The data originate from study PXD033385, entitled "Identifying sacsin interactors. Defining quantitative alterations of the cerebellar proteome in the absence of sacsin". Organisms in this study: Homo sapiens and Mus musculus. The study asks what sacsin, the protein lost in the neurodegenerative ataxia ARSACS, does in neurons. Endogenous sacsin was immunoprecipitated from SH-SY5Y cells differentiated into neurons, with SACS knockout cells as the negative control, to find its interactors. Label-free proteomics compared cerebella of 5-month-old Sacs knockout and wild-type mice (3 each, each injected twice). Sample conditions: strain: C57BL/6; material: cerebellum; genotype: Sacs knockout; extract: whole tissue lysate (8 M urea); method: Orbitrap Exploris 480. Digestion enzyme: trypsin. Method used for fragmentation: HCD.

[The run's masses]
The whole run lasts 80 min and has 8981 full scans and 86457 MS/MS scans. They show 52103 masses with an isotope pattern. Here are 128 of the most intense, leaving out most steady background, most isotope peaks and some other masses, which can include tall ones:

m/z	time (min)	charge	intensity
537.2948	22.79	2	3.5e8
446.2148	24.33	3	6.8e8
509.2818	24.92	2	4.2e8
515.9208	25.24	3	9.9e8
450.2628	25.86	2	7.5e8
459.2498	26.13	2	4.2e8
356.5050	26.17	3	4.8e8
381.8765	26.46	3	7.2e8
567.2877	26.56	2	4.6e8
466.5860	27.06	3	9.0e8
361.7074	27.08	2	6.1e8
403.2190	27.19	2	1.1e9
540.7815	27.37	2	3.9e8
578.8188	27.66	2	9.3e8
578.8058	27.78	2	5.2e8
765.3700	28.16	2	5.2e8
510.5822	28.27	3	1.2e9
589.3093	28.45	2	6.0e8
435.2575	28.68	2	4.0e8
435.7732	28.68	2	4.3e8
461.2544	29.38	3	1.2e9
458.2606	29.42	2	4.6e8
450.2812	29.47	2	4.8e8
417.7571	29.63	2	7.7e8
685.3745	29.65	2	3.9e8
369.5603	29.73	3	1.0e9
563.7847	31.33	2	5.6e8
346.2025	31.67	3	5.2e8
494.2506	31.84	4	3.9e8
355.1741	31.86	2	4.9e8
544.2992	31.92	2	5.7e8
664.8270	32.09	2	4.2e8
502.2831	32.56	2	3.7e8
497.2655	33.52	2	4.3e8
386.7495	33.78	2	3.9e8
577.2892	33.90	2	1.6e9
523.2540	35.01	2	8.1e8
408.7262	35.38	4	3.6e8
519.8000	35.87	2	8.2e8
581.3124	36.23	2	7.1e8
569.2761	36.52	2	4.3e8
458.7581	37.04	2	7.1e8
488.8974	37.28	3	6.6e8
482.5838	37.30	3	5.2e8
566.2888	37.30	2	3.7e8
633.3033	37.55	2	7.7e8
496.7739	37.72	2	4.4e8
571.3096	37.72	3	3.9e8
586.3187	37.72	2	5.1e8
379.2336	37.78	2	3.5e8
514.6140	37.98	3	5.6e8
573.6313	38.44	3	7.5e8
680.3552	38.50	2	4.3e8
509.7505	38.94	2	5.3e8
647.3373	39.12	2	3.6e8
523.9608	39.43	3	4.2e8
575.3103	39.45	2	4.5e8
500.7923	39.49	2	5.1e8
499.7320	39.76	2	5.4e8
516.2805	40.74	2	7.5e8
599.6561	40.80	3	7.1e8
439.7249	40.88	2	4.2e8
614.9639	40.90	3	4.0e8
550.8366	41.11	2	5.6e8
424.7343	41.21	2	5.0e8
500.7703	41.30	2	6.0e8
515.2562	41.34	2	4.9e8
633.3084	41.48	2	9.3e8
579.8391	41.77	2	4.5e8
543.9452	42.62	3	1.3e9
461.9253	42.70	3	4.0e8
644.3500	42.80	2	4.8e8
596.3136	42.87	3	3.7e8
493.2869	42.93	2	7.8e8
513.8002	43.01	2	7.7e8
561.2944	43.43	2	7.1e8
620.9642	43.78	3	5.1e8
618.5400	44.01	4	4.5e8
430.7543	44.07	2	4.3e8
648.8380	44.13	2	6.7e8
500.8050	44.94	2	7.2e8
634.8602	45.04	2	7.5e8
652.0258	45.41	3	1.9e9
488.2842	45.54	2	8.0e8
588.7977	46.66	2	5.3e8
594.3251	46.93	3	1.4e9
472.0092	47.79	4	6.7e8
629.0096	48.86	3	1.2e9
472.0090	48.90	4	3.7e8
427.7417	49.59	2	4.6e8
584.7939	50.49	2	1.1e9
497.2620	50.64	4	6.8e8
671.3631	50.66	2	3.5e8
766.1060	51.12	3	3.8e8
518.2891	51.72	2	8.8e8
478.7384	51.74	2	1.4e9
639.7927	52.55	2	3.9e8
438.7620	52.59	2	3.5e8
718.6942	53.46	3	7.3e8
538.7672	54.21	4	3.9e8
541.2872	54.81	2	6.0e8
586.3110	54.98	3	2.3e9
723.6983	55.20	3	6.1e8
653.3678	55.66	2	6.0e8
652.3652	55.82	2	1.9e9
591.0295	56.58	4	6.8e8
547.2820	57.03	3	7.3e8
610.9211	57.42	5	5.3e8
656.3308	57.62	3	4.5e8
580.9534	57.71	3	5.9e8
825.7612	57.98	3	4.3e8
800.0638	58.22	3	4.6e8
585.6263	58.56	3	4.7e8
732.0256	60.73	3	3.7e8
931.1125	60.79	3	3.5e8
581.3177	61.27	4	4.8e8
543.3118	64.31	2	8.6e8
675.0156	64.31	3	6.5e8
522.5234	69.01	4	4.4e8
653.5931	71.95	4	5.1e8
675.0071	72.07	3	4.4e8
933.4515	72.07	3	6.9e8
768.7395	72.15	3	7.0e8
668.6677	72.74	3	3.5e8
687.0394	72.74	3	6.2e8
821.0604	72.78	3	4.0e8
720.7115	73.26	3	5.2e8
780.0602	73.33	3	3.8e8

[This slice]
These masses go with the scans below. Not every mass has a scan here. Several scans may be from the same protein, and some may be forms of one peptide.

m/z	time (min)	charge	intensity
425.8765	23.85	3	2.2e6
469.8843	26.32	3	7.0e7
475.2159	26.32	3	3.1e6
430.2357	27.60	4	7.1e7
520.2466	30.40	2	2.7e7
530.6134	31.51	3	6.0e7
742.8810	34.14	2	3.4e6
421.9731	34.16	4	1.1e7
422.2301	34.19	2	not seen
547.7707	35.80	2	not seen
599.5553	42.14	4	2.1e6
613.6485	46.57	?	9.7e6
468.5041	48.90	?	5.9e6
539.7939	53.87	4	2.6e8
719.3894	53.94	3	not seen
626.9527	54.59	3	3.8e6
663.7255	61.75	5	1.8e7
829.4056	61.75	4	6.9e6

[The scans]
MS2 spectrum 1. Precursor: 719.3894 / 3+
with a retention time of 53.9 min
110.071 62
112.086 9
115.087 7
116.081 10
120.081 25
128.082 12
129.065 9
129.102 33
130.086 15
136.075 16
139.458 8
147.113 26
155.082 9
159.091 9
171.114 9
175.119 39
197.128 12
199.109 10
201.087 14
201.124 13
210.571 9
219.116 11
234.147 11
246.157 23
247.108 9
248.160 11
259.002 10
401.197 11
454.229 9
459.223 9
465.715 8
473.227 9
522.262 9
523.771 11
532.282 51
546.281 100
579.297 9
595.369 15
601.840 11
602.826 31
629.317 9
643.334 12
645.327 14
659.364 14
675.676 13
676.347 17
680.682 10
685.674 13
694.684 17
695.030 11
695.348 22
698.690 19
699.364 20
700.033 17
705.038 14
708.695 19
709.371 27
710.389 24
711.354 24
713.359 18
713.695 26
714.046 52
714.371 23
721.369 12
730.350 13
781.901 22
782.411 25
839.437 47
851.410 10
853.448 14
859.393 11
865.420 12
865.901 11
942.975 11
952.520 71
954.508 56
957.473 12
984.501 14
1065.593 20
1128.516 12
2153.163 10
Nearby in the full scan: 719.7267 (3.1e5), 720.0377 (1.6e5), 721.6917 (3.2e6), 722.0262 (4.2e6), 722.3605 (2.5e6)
Likeliest peptide: GQLRLEQEHLLEDIAHVR, probability 0.90
Protein: Neurofilament heavy polypeptide (Nefh, P19246)
Annotated peaks:
| m/z | ion |
|---|---|
| 110.071 | H immonium |
| 112.086 | R-NH3 immonium |
| 175.119 | y1 |
| 546.281 | b9++ |
| 595.369 | y5 |
| 601.840 | y10++ |
| 602.826 | b10++ |
| 659.364 | b11++ |
| 710.389 | y6 |
| 721.369 | y12-H2O++ |
| 839.437 | y7 |
| 952.520 | y8 |
| 954.508 | b8 |
| 1065.593 | y9 |

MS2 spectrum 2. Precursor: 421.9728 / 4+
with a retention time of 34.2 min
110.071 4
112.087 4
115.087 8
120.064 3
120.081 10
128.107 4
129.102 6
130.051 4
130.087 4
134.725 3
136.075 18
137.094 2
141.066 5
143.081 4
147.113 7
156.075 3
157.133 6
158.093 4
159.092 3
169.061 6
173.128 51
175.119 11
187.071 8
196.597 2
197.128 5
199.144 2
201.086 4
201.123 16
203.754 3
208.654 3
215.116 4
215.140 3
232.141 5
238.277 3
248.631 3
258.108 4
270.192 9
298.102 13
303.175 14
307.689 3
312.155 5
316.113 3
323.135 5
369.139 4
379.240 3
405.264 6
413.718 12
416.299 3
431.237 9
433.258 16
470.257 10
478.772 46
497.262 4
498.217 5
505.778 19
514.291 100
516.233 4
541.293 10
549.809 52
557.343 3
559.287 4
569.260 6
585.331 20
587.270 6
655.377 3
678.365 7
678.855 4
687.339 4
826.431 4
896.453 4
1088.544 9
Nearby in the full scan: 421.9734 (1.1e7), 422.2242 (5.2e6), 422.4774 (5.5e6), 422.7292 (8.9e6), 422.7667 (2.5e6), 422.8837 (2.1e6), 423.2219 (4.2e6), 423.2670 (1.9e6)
Likeliest peptide: SLEGEAAALRQQQAGR, probability 0.99
Protein: Neurofilament heavy polypeptide (Nefh, P19246)
Annotated peaks:
| m/z | ion |
|---|---|
| 112.087 | R-NH3 immonium |
| 115.087 | int(AA-CO) |
| 143.081 | int(AA) |
| 158.093 | y1-NH3 |
| 169.061 | int(EG-H2O) |
| 173.128 | a2 |
| 175.119 | y1 |
| 187.071 | int(EG) |
| 201.086 | int(EA) |
| 201.123 | b2 |
| 215.116 | y2-NH3 |
| 232.141 | y2 |
| 258.108 | int(GEA) |
| 270.192 | int(LR) |
| 298.102 | int(EGE-H2O) |
| 303.175 | y3 |
| 312.155 | b3-H2O |
| 316.113 | int(EGE) |
| 413.718 | y7-NH3++ |
| 431.237 | y4 |
| 470.257 | y8-NH3++ |
| 478.772 | y8++ |
| 498.217 | b5-H2O |
| 505.778 | y9-NH3++ |
| 514.291 | y9++ |
| 516.233 | b5 |
| 541.293 | y10-NH3++ |
| 549.809 | y10++ |
| 559.287 | y5 |
| 569.260 | b6-H2O |
| 585.331 | y11++ |
| 587.270 | b6 |
| 678.365 | y13++ |
| 826.431 | y7-NH3 |

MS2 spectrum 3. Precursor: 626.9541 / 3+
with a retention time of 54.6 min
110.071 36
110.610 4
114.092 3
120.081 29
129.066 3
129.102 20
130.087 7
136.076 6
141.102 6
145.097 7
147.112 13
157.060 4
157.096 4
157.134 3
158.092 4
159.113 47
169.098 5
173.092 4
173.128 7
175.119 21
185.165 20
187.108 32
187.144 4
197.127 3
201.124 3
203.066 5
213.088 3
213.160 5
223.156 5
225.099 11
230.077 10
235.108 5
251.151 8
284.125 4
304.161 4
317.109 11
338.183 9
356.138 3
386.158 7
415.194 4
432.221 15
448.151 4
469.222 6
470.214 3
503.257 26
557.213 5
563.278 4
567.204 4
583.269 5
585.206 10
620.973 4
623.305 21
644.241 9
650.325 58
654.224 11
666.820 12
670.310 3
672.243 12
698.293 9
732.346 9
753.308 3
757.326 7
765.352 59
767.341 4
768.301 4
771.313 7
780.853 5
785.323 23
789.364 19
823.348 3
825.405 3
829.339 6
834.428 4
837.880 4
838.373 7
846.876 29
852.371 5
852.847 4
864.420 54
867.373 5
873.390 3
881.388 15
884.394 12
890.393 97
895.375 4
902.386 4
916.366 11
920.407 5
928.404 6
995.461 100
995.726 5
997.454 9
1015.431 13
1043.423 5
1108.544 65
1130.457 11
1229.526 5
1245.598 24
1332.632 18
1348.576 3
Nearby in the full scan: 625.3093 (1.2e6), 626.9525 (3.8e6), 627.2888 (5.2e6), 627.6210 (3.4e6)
Likeliest peptide: VSDNMSHLMVDFAQER, probability 0.99
Protein: Fibronectin type III and SPRY domain-containing protein 1 (Fsd1, Q7TPM6)
Annotated peaks:
| m/z | ion |
|---|---|
| 110.071 | H immonium |
| 120.081 | F immonium |
| 158.092 | y1-NH3 |
| 159.113 | a2 |
| 169.098 | b2-H2O |
| 175.119 | y1 |
| 187.108 | b2 |
| 203.066 | int(SD) |
| 223.156 | int(HL-CO) |
| 225.099 | int(SH) |
| 230.077 | int(DN) |
| 251.151 | int(HL) |
| 284.125 | b3-H2O |
| 304.161 | y2 |
| 317.109 | int(SDN) |
| 338.183 | int(SHL) |
| 356.138 | int(MSH) |
| 386.158 | b7++ |
| 415.194 | y3-NH3 |
| 432.221 | y3 |
| 448.151 | int(SDNM) |
| 469.222 | int(MSHL) |
| 503.257 | y4 |
| 623.305 | y10++ |
| 650.325 | y5 |
| 666.820 | y11++ |
| 732.346 | y12++ |
| 765.352 | y6 |
| 771.313 | b7 |
| 780.853 | y13-NH3++ |
| 789.364 | y13++ |
| 846.876 | y14++ |
| 864.420 | y7 |
| 867.373 | b8-NH3 |
| 881.388 | y15-H2O++ |
| 884.394 | b8 |
| 890.393 | y15++ |
| 995.461 | y8 |
| 1015.431 | b9 |
| 1108.544 | y9 |
| 1229.526 | b11 |
| 1245.598 | y10 |
| 1332.632 | y11 |

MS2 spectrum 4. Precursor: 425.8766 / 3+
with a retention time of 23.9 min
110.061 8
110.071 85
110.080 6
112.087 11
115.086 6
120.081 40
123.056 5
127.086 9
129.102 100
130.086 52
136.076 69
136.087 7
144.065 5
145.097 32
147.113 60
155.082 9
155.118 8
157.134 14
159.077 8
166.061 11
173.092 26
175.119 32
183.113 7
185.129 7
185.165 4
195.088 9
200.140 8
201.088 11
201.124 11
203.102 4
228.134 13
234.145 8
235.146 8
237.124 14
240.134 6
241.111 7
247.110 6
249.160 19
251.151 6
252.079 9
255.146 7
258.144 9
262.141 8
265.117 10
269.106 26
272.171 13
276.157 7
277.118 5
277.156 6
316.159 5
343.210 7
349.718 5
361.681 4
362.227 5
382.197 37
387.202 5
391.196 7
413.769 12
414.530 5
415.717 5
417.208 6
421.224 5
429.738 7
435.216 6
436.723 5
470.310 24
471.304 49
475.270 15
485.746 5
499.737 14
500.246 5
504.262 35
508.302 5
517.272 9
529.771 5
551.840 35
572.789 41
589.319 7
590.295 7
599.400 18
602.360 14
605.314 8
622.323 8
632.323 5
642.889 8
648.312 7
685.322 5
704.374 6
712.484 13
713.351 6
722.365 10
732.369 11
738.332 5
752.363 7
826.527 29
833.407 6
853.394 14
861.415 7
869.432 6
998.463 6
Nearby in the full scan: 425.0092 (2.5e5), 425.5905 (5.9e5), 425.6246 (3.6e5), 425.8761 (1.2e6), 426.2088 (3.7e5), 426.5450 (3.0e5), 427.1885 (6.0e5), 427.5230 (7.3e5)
Likeliest peptide: MHLREGEFEK, probability 0.99
Protein: COP9 signalosome complex subunit 2 (Cops2, P61202)
Annotated peaks:
| m/z | ion |
|---|---|
| 110.071 | H immonium |
| 112.087 | R-NH3 immonium |
| 120.081 | F immonium |
| 129.102 | y1-H2O |
| 130.086 | y1-NH3 |
| 147.113 | y1 |
| 241.111 | a2 |
| 258.144 | y2-H2O |
| 269.106 | b2 |
| 276.157 | y2 |
| 382.197 | b3 |
| 504.262 | y8++ |
| 572.789 | y9++ |
| 738.332 | y6 |
| 853.394 | b7 |

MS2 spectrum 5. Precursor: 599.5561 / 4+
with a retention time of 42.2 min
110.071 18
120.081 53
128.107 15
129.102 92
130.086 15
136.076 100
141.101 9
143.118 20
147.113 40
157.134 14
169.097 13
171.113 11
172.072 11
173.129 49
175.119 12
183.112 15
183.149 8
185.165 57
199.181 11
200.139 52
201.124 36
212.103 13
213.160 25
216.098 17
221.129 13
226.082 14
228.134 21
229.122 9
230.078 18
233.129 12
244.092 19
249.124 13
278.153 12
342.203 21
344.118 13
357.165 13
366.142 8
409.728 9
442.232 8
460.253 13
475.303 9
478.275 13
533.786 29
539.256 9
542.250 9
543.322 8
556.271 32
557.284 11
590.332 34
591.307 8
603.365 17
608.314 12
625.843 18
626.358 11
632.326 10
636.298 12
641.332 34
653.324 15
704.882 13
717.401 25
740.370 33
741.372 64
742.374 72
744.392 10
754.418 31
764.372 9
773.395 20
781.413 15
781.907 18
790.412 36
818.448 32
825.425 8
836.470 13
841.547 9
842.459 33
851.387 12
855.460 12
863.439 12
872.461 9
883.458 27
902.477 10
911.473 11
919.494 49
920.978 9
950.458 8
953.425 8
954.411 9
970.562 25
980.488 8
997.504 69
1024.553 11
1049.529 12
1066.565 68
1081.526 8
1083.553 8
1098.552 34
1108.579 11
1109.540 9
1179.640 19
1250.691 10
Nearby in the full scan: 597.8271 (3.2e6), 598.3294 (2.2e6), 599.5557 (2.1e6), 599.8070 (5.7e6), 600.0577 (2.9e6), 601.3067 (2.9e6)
Likeliest peptide: IVNDNPYGNGTAIFTTNGATARK, probability 0.99
Protein: Methylmalonate-semialdehyde/malonate-semialdehyde dehydrogenase [acylating], mitochondrial (Aldh6a1, Q9EQ20)
Annotated peaks:
| m/z | ion |
|---|---|
| 120.081 | F immonium |
| 129.102 | y1-H2O |
| 130.086 | y1-NH3 |
| 136.076 | Y immonium |
| 147.113 | y1 |
| 185.165 | a2 |
| 213.160 | b2 |
| 344.118 | int(NDN) |
| 409.728 | y8++ |
| 442.232 | b4 |
| 460.253 | y9++ |
| 475.303 | y4 |
| 533.786 | y10++ |
| 556.271 | b5 |
| 590.332 | y11++ |
| 603.365 | y6 |
| 625.843 | y12++ |
| 636.298 | b6-NH3 |
| 653.324 | b6 |
| 704.882 | y14++ |
| 717.401 | y7 |
| 781.413 | y16-H2O++ |
| 781.907 | y16-NH3++ |
| 790.412 | y16++ |
| 818.448 | y8 |
| 863.439 | y17-NH3++ |
| 902.477 | y9-NH3 |
| 911.473 | y18-H2O++ |
| 919.494 | y9 |
| 1049.529 | y10-NH3 |
| 1066.565 | y10 |
| 1179.640 | y11 |
| 1250.691 | y12 |

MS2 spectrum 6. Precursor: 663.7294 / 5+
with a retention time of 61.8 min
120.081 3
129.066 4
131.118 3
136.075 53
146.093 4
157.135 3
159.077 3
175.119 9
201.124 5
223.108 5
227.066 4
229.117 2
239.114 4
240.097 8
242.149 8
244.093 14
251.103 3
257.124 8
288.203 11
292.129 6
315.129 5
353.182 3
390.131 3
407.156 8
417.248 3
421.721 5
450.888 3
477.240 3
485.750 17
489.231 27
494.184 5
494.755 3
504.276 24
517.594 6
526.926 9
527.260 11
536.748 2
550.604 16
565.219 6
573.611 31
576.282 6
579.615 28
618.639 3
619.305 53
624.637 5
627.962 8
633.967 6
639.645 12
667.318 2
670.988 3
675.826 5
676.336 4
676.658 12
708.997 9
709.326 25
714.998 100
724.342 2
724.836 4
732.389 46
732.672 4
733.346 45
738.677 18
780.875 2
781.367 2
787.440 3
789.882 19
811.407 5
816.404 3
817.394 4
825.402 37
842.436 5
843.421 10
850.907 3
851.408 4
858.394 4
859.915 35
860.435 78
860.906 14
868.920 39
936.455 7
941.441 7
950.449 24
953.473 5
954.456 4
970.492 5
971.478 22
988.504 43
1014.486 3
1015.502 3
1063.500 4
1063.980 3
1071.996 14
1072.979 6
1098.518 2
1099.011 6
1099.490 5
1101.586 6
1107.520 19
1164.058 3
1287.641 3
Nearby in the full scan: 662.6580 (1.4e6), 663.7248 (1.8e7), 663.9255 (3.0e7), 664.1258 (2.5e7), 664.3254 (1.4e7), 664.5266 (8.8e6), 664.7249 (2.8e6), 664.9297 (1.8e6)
Likeliest peptide: QRSELEDRHQADIASYQDAIQQLDSELR, probability 0.90
Protein: Neurofilament heavy polypeptide (Nefh, P19246)
Annotated peaks:
| m/z | ion |
|---|---|
| 136.075 | Y immonium |
| 159.077 | int(AS) |
| 175.119 | y1 |
| 201.124 | int(DI-CO) |
| 223.108 | int(SY-CO) |
| 229.117 | int(DI) |
| 242.149 | int(IQ) |
| 244.093 | int(QD) |
| 251.103 | int(SY) |
| 257.124 | int(QQ) |
| 288.203 | y2 |
| 292.129 | int(YQ) |
| 315.129 | int(QAD) |
| 407.156 | int(YQD) |
| 417.248 | y3 |
| 421.721 | y7-H2O++ |
| 450.888 | b11+++ |
| 485.750 | y8-H2O++ |
| 489.231 | b12+++ |
| 494.184 | int(SYQD) |
| 494.755 | y8++ |
| 504.276 | y4 |
| 526.926 | b13+++ |
| 527.260 | b13+++ isotope |
| 550.604 | b14+++ |
| 576.282 | b9++ |
| 579.615 | b15+++ |
| 619.305 | y5 |
| 633.967 | b16+++ |
| 667.318 | b11-NH3++ |
| 675.826 | b11++ |
| 676.658 | b17+++ |
| 714.998 | b18+++ |
| 724.342 | b12-H2O++ |
| 724.836 | b12-NH3++ |
| 732.389 | y6 |
| 733.346 | b12++ |
| 738.677 | b19+++ |
| 780.875 | b13-H2O++ |
| 781.367 | b13-NH3++ |
| 789.882 | b13++ |
| 816.404 | b14-H2O++ |
| 825.402 | b14++ |
| 842.436 | y7-H2O |
| 843.421 | y7-NH3 |
| 858.394 | b7 |
| 859.915 | b15-H2O++ |
| 860.435 | y7 |
| 868.920 | b15++ |
| 941.441 | b16-H2O++ |
| 950.449 | b16++ |
| 970.492 | y8-H2O |
| 971.478 | y8-NH3 |
| 988.504 | y8 |
| 1014.486 | b8 |
| 1071.996 | b18++ |
| 1098.518 | b19-H2O++ |
| 1099.011 | b19-NH3++ |
| 1101.586 | y9 |
| 1107.520 | b19++ |
| 1164.058 | b20++ |
| 1287.641 | y11 |

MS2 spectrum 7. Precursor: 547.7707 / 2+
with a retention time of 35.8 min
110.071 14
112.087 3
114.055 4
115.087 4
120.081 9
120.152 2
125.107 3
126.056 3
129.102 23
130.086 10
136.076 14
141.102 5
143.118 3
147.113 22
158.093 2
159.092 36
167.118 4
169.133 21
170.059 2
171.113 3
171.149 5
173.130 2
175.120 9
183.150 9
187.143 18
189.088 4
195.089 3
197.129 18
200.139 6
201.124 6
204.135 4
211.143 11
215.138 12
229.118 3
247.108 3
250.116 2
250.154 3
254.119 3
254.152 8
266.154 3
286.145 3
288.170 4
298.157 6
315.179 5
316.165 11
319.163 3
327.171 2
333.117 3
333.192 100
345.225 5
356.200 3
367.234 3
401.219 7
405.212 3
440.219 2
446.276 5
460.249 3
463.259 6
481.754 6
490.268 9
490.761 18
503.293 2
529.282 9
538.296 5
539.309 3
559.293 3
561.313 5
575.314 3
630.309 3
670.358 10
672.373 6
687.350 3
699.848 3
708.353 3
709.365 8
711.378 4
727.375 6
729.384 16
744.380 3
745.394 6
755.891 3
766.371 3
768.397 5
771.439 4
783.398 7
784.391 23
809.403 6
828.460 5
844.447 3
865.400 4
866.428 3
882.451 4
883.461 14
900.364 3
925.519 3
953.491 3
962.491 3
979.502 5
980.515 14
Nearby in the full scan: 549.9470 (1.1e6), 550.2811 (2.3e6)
Likeliest peptide: DGITM(ox)APAFR, probability 0.90
Protein: Fibronectin type III and SPRY domain-containing protein 1 (Fsd1, Q7TPM6)
Annotated peaks:
| m/z | ion |
|---|---|
| 112.087 | R-NH3 immonium |
| 120.081 | F immonium |
| 158.093 | y1-NH3 |
| 175.120 | y1 |
| 286.145 | b3 |
| 490.268 | y4 |
| 561.313 | y5 |
| 708.353 | y6 |
| 809.403 | y7 |
| 962.491 | y9-NH3 |
| 979.502 | y9 |

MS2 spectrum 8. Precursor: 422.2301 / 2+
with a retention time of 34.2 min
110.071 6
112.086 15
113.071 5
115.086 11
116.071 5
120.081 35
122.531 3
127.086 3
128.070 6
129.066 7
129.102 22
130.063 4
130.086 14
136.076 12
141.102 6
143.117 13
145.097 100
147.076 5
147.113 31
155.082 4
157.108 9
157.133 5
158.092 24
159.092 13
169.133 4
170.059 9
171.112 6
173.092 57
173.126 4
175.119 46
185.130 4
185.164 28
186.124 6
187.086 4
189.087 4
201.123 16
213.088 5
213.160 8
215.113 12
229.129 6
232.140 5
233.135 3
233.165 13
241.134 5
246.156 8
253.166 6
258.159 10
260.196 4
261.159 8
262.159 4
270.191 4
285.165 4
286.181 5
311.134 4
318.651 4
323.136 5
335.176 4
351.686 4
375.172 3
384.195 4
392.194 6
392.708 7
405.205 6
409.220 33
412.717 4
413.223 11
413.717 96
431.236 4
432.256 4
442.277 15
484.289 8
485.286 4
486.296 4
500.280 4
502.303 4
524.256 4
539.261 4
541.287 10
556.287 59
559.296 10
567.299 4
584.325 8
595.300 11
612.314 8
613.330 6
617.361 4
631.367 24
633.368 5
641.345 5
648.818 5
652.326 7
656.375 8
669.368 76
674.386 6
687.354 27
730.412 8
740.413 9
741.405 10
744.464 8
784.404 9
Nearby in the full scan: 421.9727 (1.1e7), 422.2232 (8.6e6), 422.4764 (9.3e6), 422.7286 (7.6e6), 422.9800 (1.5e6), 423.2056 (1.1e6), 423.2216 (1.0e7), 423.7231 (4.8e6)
Compared with scan 2, the neutral mass is about 841.42 Da lighter. Recurring here: scan 2's y1, y2, y4 and y5.
Likeliest peptide: RQQQAGR, probability 0.98
Protein: Neurofilament heavy polypeptide (Nefh, P19246)
Annotated peaks:
| m/z | ion |
|---|---|
| 112.086 | R-NH3 immonium |
| 157.108 | y1-H2O |
| 158.092 | y1-NH3 |
| 175.119 | y1 |
| 215.113 | y2-NH3 |
| 232.140 | y2 |
| 285.165 | b2 |
| 335.176 | b6++ |
| 413.223 | b3 |
| 413.717 | precursor-NH3++ |
| 431.236 | y4 |
| 524.256 | b4-NH3 |
| 541.287 | b4 |
| 559.296 | y5 |
| 584.325 | a5 |
| 595.300 | b5-NH3 |
| 612.314 | b5 |
| 652.326 | b6-NH3 |
| 687.354 | y6 |

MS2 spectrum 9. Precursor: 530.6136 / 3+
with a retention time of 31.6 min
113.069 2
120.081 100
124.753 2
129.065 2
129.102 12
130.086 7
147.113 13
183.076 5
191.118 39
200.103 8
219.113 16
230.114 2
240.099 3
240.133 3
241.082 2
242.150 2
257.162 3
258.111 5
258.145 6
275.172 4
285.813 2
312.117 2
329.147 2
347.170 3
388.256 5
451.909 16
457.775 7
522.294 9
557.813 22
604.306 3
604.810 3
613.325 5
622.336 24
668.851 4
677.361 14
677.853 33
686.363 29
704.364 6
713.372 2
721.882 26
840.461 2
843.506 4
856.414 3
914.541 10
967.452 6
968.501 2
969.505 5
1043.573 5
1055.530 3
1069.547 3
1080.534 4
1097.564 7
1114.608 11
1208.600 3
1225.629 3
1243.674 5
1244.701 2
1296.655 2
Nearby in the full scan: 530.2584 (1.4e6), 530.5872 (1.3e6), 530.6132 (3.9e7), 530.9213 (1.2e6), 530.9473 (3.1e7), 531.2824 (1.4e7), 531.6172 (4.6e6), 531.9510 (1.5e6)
Likeliest peptide: FAQEAEAARVELQK, probability 0.99
Protein: Neurofilament heavy polypeptide (Nefh, P19246)
Annotated peaks:
| m/z | ion |
|---|---|
| 120.081 | F immonium |
| 129.102 | y1-H2O |
| 130.086 | y1-NH3 |
| 147.113 | y1 |
| 191.118 | a2 |
| 200.103 | int(AQ) |
| 219.113 | b2 |
| 230.114 | int(QE-CO) |
| 240.099 | int(QE-H2O) |
| 242.150 | int(LQ) |
| 257.162 | y2-H2O |
| 258.111 | int(QE) |
| 258.145 | y2-NH3 |
| 275.172 | y2 |
| 329.147 | int(AQE) |
| 347.170 | b3 |
| 388.256 | y3 |
| 457.775 | y8++ |
| 522.294 | y9++ |
| 557.813 | y10++ |
| 613.325 | y11-H2O++ |
| 622.336 | y11++ |
| 677.361 | y12-H2O++ |
| 677.853 | y12-NH3++ |
| 686.363 | y12++ |
| 721.882 | y13++ |
| 843.506 | y7 |
| 914.541 | y8 |
| 1043.573 | y9 |
| 1055.530 | b10-H2O |
| 1114.608 | y10 |
| 1243.674 | y11 |

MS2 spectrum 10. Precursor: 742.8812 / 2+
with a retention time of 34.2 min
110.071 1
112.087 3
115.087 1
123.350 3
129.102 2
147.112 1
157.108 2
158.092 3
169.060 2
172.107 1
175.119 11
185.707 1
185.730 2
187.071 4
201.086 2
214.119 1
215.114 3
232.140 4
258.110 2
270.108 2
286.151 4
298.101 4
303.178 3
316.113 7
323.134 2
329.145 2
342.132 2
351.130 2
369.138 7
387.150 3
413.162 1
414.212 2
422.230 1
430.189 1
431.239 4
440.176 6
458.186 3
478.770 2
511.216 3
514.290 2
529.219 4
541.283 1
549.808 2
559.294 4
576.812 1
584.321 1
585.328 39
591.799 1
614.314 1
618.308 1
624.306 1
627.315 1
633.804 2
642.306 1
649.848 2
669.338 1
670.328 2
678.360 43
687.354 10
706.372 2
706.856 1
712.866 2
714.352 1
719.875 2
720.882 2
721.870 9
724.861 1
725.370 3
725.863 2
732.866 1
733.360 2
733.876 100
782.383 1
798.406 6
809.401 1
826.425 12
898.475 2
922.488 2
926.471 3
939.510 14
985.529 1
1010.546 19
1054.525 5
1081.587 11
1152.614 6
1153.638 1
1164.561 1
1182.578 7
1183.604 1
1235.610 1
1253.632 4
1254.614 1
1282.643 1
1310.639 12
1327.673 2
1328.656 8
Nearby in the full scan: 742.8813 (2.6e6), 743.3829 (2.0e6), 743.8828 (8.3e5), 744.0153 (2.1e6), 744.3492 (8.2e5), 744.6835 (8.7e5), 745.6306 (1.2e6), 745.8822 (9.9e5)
Against scan 2, the neutral mass is about 200.11 Da lighter. The two peak together, so the shorter may have broken off the longer in the ion source. The peaks in common include that scan's y3, y4, y5, y8++, y9++, y10++, y11++ and y13++. Moved by the same mass: scan 2's b5 to 316.113 (b3 here), b6 to 387.150 (b4 here).
Likeliest peptide: EGEAAALRQQQAGR, probability 0.99
Protein: Neurofilament heavy polypeptide (Nefh, P19246)
Annotated peaks:
| m/z | ion |
|---|---|
| 112.087 | R-NH3 immonium |
| 157.108 | y1-H2O |
| 158.092 | y1-NH3 |
| 169.060 | b2-H2O |
| 175.119 | y1 |
| 187.071 | b2 |
| 201.086 | int(EA) |
| 214.119 | int(AAA) |
| 215.114 | y2-NH3 |
| 232.140 | y2 |
| 258.110 | int(GEA) |
| 286.151 | y3-NH3 |
| 298.101 | b3-H2O |
| 303.178 | y3 |
| 316.113 | b3 |
| 329.145 | int(GEAA) |
| 369.138 | b4-H2O |
| 387.150 | b4 |
| 414.212 | y4-NH3 |
| 422.230 | y7++ |
| 430.189 | a5 |
| 431.239 | y4 |
| 440.176 | b5-H2O |
| 458.186 | b5 |
| 478.770 | y8++ |
| 511.216 | b6-H2O |
| 514.290 | y9++ |
| 529.219 | b6 |
| 541.283 | int(RQQQ) |
| 549.808 | y10++ |
| 559.294 | y5 |
| 576.812 | y11-NH3++ |
| 585.328 | y11++ |
| 591.799 | b11++ |
| 614.314 | a7 |
| 618.308 | b12-H2O++ |
| 627.315 | b12++ |
| 642.306 | b7 |
| 649.848 | y12++ |
| 670.328 | y6-NH3 |
| 678.360 | y13++ |
| 687.354 | y6 |
| 733.876 | precursor-H2O++ |
| 798.406 | b8 |
| 826.425 | y7-NH3 |
| 898.475 | a9 |
| 926.471 | b9 |
| 939.510 | y8-NH3 |
| 1010.546 | y9-NH3 |
| 1054.525 | b10 |
| 1081.587 | y10-NH3 |
| 1152.614 | y11-NH3 |
| 1164.561 | b11-H2O |
| 1182.578 | b11 |
| 1235.610 | b12-H2O |
| 1253.632 | b12 |
| 1282.643 | a13 |
| 1310.639 | b13 |

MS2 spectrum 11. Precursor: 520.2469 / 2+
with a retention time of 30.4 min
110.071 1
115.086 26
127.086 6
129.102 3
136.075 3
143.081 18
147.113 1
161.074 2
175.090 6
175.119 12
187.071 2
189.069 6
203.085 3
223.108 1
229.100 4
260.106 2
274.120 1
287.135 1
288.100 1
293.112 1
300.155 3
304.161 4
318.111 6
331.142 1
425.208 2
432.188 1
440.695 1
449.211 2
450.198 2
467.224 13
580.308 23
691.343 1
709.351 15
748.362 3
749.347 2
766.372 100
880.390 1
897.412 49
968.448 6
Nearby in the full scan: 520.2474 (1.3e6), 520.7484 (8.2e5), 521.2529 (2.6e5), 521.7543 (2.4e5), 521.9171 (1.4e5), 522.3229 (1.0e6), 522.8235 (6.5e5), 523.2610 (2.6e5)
Likeliest peptide: AAMGELYER, probability 0.99
Protein: Neurofilament heavy polypeptide (Nefh, P19246)
Annotated peaks:
| m/z | ion |
|---|---|
| 115.086 | a2 |
| 136.075 | Y immonium |
| 143.081 | b2 |
| 161.074 | int(MG-CO) |
| 175.090 | int(AM-CO) |
| 175.119 | y1 |
| 187.071 | int(GE) |
| 189.069 | int(MG) |
| 203.085 | int(AM) |
| 260.106 | int(AMG) |
| 274.120 | b3 |
| 287.135 | y2-NH3 |
| 293.112 | int(YE) |
| 300.155 | int(GEL) |
| 304.161 | y2 |
| 318.111 | int(MGE) |
| 331.142 | b4 |
| 440.695 | y7-NH3++ |
| 449.211 | y7++ |
| 450.198 | y3-NH3 |
| 467.224 | y3 |
| 580.308 | y4 |
| 691.343 | y5-H2O |
| 709.351 | y5 |
| 748.362 | y6-H2O |
| 749.347 | y6-NH3 |
| 766.372 | y6 |
| 880.390 | y7-NH3 |
| 897.412 | y7 |
| 968.448 | y8 |

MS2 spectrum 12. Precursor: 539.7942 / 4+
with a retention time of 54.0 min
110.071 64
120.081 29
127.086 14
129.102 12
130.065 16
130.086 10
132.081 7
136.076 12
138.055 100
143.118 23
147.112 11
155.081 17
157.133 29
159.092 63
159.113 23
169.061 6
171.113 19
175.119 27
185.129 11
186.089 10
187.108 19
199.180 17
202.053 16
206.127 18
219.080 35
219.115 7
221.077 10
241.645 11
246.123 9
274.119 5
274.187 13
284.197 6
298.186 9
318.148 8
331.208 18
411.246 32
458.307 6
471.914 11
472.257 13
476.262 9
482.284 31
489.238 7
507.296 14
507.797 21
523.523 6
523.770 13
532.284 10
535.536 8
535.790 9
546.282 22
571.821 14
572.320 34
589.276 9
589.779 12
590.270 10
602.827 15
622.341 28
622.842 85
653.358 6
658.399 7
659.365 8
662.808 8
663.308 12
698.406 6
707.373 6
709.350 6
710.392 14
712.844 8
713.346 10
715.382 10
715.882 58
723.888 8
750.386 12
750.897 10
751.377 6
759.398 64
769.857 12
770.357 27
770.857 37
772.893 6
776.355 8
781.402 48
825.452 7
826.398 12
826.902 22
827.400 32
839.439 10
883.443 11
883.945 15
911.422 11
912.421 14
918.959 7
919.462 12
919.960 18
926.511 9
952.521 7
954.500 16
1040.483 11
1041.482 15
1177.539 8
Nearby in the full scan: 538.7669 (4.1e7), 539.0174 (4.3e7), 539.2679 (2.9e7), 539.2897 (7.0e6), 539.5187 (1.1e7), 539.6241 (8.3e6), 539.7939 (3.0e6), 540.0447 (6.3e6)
Same neutral mass as scan 1, in a different charge state and at about the same time. The peaks in common include scan 1's b8, b9++, b10++, b11++, y1, y6, y7 and y8.
Likeliest peptide: GQLRLEQEHLLEDIAHVR, probability 0.99
Protein: Neurofilament heavy polypeptide (Nefh, P19246)
Annotated peaks:
| m/z | ion |
|---|---|
| 110.071 | H immonium |
| 169.061 | b2-NH3 |
| 175.119 | y1 |
| 186.089 | b2 |
| 206.127 | y3++ |
| 241.645 | y4++ |
| 274.187 | y2 |
| 298.186 | y5++ |
| 411.246 | y3 |
| 482.284 | y4 |
| 535.536 | precursor-NH3++++ |
| 535.790 | precursor-NH3++++ isotope |
| 546.282 | b9++ |
| 602.827 | b10++ |
| 659.365 | b11++ |
| 710.392 | y6 |
| 715.382 | b12-NH3++ |
| 723.888 | b12++ |
| 772.893 | b13-NH3++ |
| 781.402 | b13++ |
| 825.452 | b7 |
| 839.439 | y7 |
| 926.511 | a8 |
| 952.521 | y8 |
| 954.500 | b8 |

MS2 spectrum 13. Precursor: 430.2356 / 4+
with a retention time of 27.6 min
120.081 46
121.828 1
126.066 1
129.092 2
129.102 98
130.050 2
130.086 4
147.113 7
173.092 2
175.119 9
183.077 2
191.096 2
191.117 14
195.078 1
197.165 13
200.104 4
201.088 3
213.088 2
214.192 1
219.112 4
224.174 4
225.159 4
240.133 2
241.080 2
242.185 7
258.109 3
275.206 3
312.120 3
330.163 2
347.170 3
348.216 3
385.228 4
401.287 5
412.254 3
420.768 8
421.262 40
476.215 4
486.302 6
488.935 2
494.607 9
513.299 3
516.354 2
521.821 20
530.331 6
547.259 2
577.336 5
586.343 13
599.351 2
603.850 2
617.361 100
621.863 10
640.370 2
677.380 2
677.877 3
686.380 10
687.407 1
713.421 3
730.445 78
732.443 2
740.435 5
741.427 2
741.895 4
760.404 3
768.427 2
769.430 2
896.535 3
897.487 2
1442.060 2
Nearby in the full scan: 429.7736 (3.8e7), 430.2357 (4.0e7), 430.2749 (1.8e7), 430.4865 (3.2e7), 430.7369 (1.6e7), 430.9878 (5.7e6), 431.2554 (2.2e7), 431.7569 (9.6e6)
Compared with scan 9, this peptide measures about 128.09 Da heavier. Shared peaks include that scan's b2, b3 and y1. Shifted by that mass, divided by the ion's charge: scan 9's y3 to 516.354 (y4 here), y8++ to 521.821 (y9++ here), y9++ to 586.343 (y10++ here), y10++ to 621.863 (y11++ here), y11++ to 686.380 (y12++ here).
Likeliest peptide: FAQEAEAARVELQKK, probability 0.99
Protein: Neurofilament heavy polypeptide (Nefh, P19246)
Annotated peaks:
| m/z | ion |
|---|---|
| 120.081 | F immonium |
| 129.102 | y1-H2O |
| 130.086 | y1-NH3 |
| 147.113 | y1 |
| 191.117 | a2 |
| 219.112 | b2 |
| 275.206 | y2 |
| 347.170 | b3 |
| 348.216 | y9+++ |
| 476.215 | b4 |
| 486.302 | y8++ |
| 513.299 | y9-NH3++ |
| 516.354 | y4 |
| 521.821 | y9++ |
| 547.259 | b5 |
| 577.336 | y10-H2O++ |
| 586.343 | y10++ |
| 621.863 | y11++ |
| 677.380 | y12-H2O++ |
| 677.877 | y12-NH3++ |
| 686.380 | y12++ |
| 741.895 | y13-NH3++ |

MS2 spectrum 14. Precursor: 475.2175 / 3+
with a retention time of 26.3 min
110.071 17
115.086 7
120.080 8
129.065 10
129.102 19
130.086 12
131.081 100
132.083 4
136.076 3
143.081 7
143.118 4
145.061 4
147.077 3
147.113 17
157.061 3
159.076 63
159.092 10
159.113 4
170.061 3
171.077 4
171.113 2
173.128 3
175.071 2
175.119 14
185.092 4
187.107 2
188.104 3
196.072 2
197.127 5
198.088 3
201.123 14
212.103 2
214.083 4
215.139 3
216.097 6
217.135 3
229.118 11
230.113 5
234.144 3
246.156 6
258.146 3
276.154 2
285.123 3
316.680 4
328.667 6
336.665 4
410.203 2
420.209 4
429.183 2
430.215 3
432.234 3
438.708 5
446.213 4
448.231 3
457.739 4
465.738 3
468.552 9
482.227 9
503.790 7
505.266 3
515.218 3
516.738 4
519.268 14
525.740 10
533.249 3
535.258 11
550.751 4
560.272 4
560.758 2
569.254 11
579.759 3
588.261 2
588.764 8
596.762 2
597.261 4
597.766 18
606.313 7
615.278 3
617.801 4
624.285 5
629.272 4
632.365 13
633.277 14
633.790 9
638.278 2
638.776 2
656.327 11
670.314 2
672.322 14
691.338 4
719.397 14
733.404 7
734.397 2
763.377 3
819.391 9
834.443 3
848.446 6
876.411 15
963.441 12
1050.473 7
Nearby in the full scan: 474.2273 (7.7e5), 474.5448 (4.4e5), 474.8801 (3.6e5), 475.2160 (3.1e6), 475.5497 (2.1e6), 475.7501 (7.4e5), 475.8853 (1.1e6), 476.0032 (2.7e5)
Likeliest peptide: SAAGSSSGFHSW(ox)AR, probability 0.40; alternatively SAAGSSSGFH(ox)SWAR, probability 0.35
Positional isomers that this scan does not fully resolve.
Protein: Neurofilament heavy polypeptide (Nefh, P19246), if the peptide is right
Annotated peaks (first sequence):
| m/z | ion |
|---|---|
| 110.071 | H immonium |
| 115.086 | int(AA-CO) |
| 120.080 | F immonium |
| 129.065 | int(AG) |
| 131.081 | a2 |
| 132.083 | a2 isotope |
| 143.081 | int(AA) |
| 145.061 | int(GS) |
| 147.077 | int(SS-CO) |
| 157.061 | int(SS-H2O) |
| 159.076 | b2 |
| 159.092 | W immonium |
| 175.071 | int(SS) |
| 175.119 | y1 |
| 198.088 | int(AGS-H2O) |
| 212.103 | b3-H2O |
| 216.097 | int(AGS) |
| 230.113 | b3 |
| 246.156 | y2 |
| 336.665 | y5++ |
| 410.203 | y6++ |
| 438.708 | y7++ |
| 448.231 | y3 |
| 482.227 | y8++ |
| 516.738 | y9-H2O++ |
| 525.740 | y9++ |
| 535.258 | y4 |
| 569.254 | y10++ |
| 588.764 | y11-H2O++ |
| 597.766 | y11++ |
| 624.285 | y12-H2O++ |
| 633.277 | y12++ |
| 672.322 | y5 |
| 819.391 | y6 |
| 876.411 | y7 |
| 963.441 | y8 |
| 1050.473 | y9 |

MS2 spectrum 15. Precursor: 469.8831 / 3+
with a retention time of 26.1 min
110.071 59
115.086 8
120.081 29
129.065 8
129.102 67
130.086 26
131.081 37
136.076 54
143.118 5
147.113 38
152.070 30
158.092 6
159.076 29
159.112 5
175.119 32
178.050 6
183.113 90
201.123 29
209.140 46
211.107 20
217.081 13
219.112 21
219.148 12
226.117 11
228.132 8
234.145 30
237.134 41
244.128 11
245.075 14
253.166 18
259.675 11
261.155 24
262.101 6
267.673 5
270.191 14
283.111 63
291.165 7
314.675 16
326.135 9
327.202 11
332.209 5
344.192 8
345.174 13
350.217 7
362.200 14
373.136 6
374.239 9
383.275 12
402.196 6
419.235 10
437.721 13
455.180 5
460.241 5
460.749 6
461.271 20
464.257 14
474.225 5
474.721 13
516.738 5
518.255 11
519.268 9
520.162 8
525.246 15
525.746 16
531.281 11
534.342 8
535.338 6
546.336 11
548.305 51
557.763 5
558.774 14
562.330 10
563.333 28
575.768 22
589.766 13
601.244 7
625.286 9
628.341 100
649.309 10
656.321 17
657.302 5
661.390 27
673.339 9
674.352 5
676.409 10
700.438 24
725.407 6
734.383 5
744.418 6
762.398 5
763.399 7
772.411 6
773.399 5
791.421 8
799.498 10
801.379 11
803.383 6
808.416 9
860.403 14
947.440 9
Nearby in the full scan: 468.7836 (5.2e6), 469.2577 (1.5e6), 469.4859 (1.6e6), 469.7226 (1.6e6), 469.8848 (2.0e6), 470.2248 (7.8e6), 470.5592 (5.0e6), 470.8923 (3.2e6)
Likeliest peptide: SAAGSSSGFHSWAR, probability 0.99
Protein: Neurofilament heavy polypeptide (Nefh, P19246)
Annotated peaks:
| m/z | ion |
|---|---|
| 110.071 | H immonium |
| 120.081 | F immonium |
| 131.081 | a2 |
| 158.092 | y1-NH3 |
| 159.076 | b2 |
| 175.119 | y1 |
| 402.196 | y6++ |
| 474.225 | y8++ |
| 519.268 | y4 |
| 589.766 | y11++ |
| 625.286 | y12++ |
| 656.321 | y5 |
| 803.383 | y6 |
| 860.403 | y7 |
| 947.440 | y8 |
Probably mixed in: HVLNVLNK (2+), giving y1 147.113, b2 237.134, y2 261.155, b3 350.217, y3 374.239, b4 464.257, b6 676.409, y7 799.498

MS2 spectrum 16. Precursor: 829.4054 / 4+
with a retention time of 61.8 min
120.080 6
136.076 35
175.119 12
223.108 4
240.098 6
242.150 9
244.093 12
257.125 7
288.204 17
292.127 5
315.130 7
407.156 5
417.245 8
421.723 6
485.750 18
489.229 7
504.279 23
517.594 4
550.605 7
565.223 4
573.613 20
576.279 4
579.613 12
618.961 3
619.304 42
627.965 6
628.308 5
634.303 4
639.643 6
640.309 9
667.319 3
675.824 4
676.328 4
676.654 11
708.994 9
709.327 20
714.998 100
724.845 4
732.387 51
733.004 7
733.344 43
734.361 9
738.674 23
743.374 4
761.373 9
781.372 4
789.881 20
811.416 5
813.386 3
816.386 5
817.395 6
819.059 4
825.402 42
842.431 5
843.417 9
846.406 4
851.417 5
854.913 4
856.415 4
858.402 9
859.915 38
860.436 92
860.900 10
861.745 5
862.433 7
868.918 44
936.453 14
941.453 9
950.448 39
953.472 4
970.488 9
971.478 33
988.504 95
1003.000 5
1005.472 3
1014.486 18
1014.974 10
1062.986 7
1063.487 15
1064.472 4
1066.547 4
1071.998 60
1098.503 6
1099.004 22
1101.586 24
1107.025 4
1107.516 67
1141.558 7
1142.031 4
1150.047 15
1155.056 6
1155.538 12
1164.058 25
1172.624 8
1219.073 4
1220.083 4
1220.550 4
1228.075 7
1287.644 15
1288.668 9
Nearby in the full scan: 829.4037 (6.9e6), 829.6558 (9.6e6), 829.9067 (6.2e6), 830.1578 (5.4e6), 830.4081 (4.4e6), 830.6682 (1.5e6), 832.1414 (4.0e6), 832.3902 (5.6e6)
Same neutral mass as scan 6, at another charge and at about the same time. Recurring here: that scan's y3, y4, y5, y6, y7, y8, y9 and y11.
Likeliest peptide: QRSELEDRHQADIASYQDAIQQLDSELR, probability 0.98
Protein: Neurofilament heavy polypeptide (Nefh, P19246)
Annotated peaks:
| m/z | ion |
|---|---|
| 136.076 | Y immonium |
| 175.119 | y1 |
| 242.150 | int(IQ) |
| 244.093 | int(QD) |
| 257.125 | int(QQ) |
| 288.204 | y2 |
| 292.127 | int(YQ) |
| 315.130 | int(QAD) |
| 407.156 | int(YQD) |
| 417.245 | y3 |
| 421.723 | y7-H2O++ |
| 485.750 | y8-H2O++ |
| 489.229 | b12+++ |
| 504.279 | y4 |
| 550.605 | b14+++ |
| 576.279 | b9++ |
| 579.613 | b15+++ |
| 619.304 | y5 |
| 640.309 | b10++ |
| 667.319 | b11-NH3++ |
| 675.824 | b11++ |
| 676.328 | b11++ isotope |
| 676.654 | b17+++ |
| 714.998 | b18+++ |
| 732.387 | y6 |
| 733.344 | b12++ |
| 738.674 | b19+++ |
| 743.374 | b6 |
| 781.372 | b13-NH3++ |
| 789.881 | b13++ |
| 816.386 | b14-H2O++ |
| 819.059 | b21+++ |
| 825.402 | b14++ |
| 842.431 | y7-H2O |
| 843.417 | y7-NH3 |
| 858.402 | b7 |
| 859.915 | b15-H2O++ |
| 860.436 | y7 |
| 861.745 | b22+++ |
| 868.918 | b15++ |
| 941.453 | b16-H2O++ |
| 950.448 | b16++ |
| 970.488 | y8-H2O |
| 971.478 | y8-NH3 |
| 988.504 | y8 |
| 1005.472 | b17-H2O++ |
| 1014.486 | b8 |
| 1062.986 | b18-H2O++ |
| 1063.487 | b18-NH3++ |
| 1071.998 | b18++ |
| 1098.503 | b19-H2O++ |
| 1099.004 | b19-NH3++ |
| 1101.586 | y9 |
| 1107.516 | b19++ |
| 1155.056 | b20-H2O++ |
| 1155.538 | b20-NH3++ |
| 1164.058 | b20++ |
| 1172.624 | y10 |
| 1219.073 | b21-H2O++ |
| 1228.075 | b21++ |
| 1287.644 | y11 |

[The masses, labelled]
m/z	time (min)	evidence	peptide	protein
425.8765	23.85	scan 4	MHLREGEFEK	Cops2
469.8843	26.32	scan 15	SAAGSSSGFHSWAR	Nefh
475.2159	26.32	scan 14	SAAGSSSGFHSW(ox)AR (only a guess)	Nefh, if the peptide is right
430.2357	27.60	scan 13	FAQEAEAARVELQKK	Nefh
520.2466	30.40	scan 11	AAMGELYER	Nefh
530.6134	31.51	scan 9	FAQEAEAARVELQK	Nefh
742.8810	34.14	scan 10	EGEAAALRQQQAGR	Nefh
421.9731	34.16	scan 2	SLEGEAAALRQQQAGR	Nefh
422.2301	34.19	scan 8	RQQQAGR	Nefh
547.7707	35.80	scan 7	DGITM(ox)APAFR	Fsd1
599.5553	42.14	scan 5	IVNDNPYGNGTAIFTTNGATARK	Aldh6a1
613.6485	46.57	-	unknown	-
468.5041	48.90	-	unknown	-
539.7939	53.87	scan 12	GQLRLEQEHLLEDIAHVR	Nefh
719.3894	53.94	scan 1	GQLRLEQEHLLEDIAHVR	Nefh
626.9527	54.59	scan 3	VSDNMSHLMVDFAQER	Fsd1
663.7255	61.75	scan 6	QRSELEDRHQADIASYQDAIQQLDSELR	Nefh
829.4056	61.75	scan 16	QRSELEDRHQADIASYQDAIQQLDSELR	Nefh

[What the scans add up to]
- Scans 1, 2, 6, 8, 9, 10, 11, 12, 13, 15 and 16: 9 peptides of Neurofilament heavy polypeptide (Nefh, P19246). These scans cover residues 39-52, 122-146, 163-180, 203-217 and 343-370 of its 1090 residues. Scan 14 may belong here too.
- Scans 3 and 7: 2 peptides of Fibronectin type III and SPRY domain-containing protein 1 (Fsd1, Q7TPM6). These scans cover residues 122-131 and 138-153 of its 496 residues.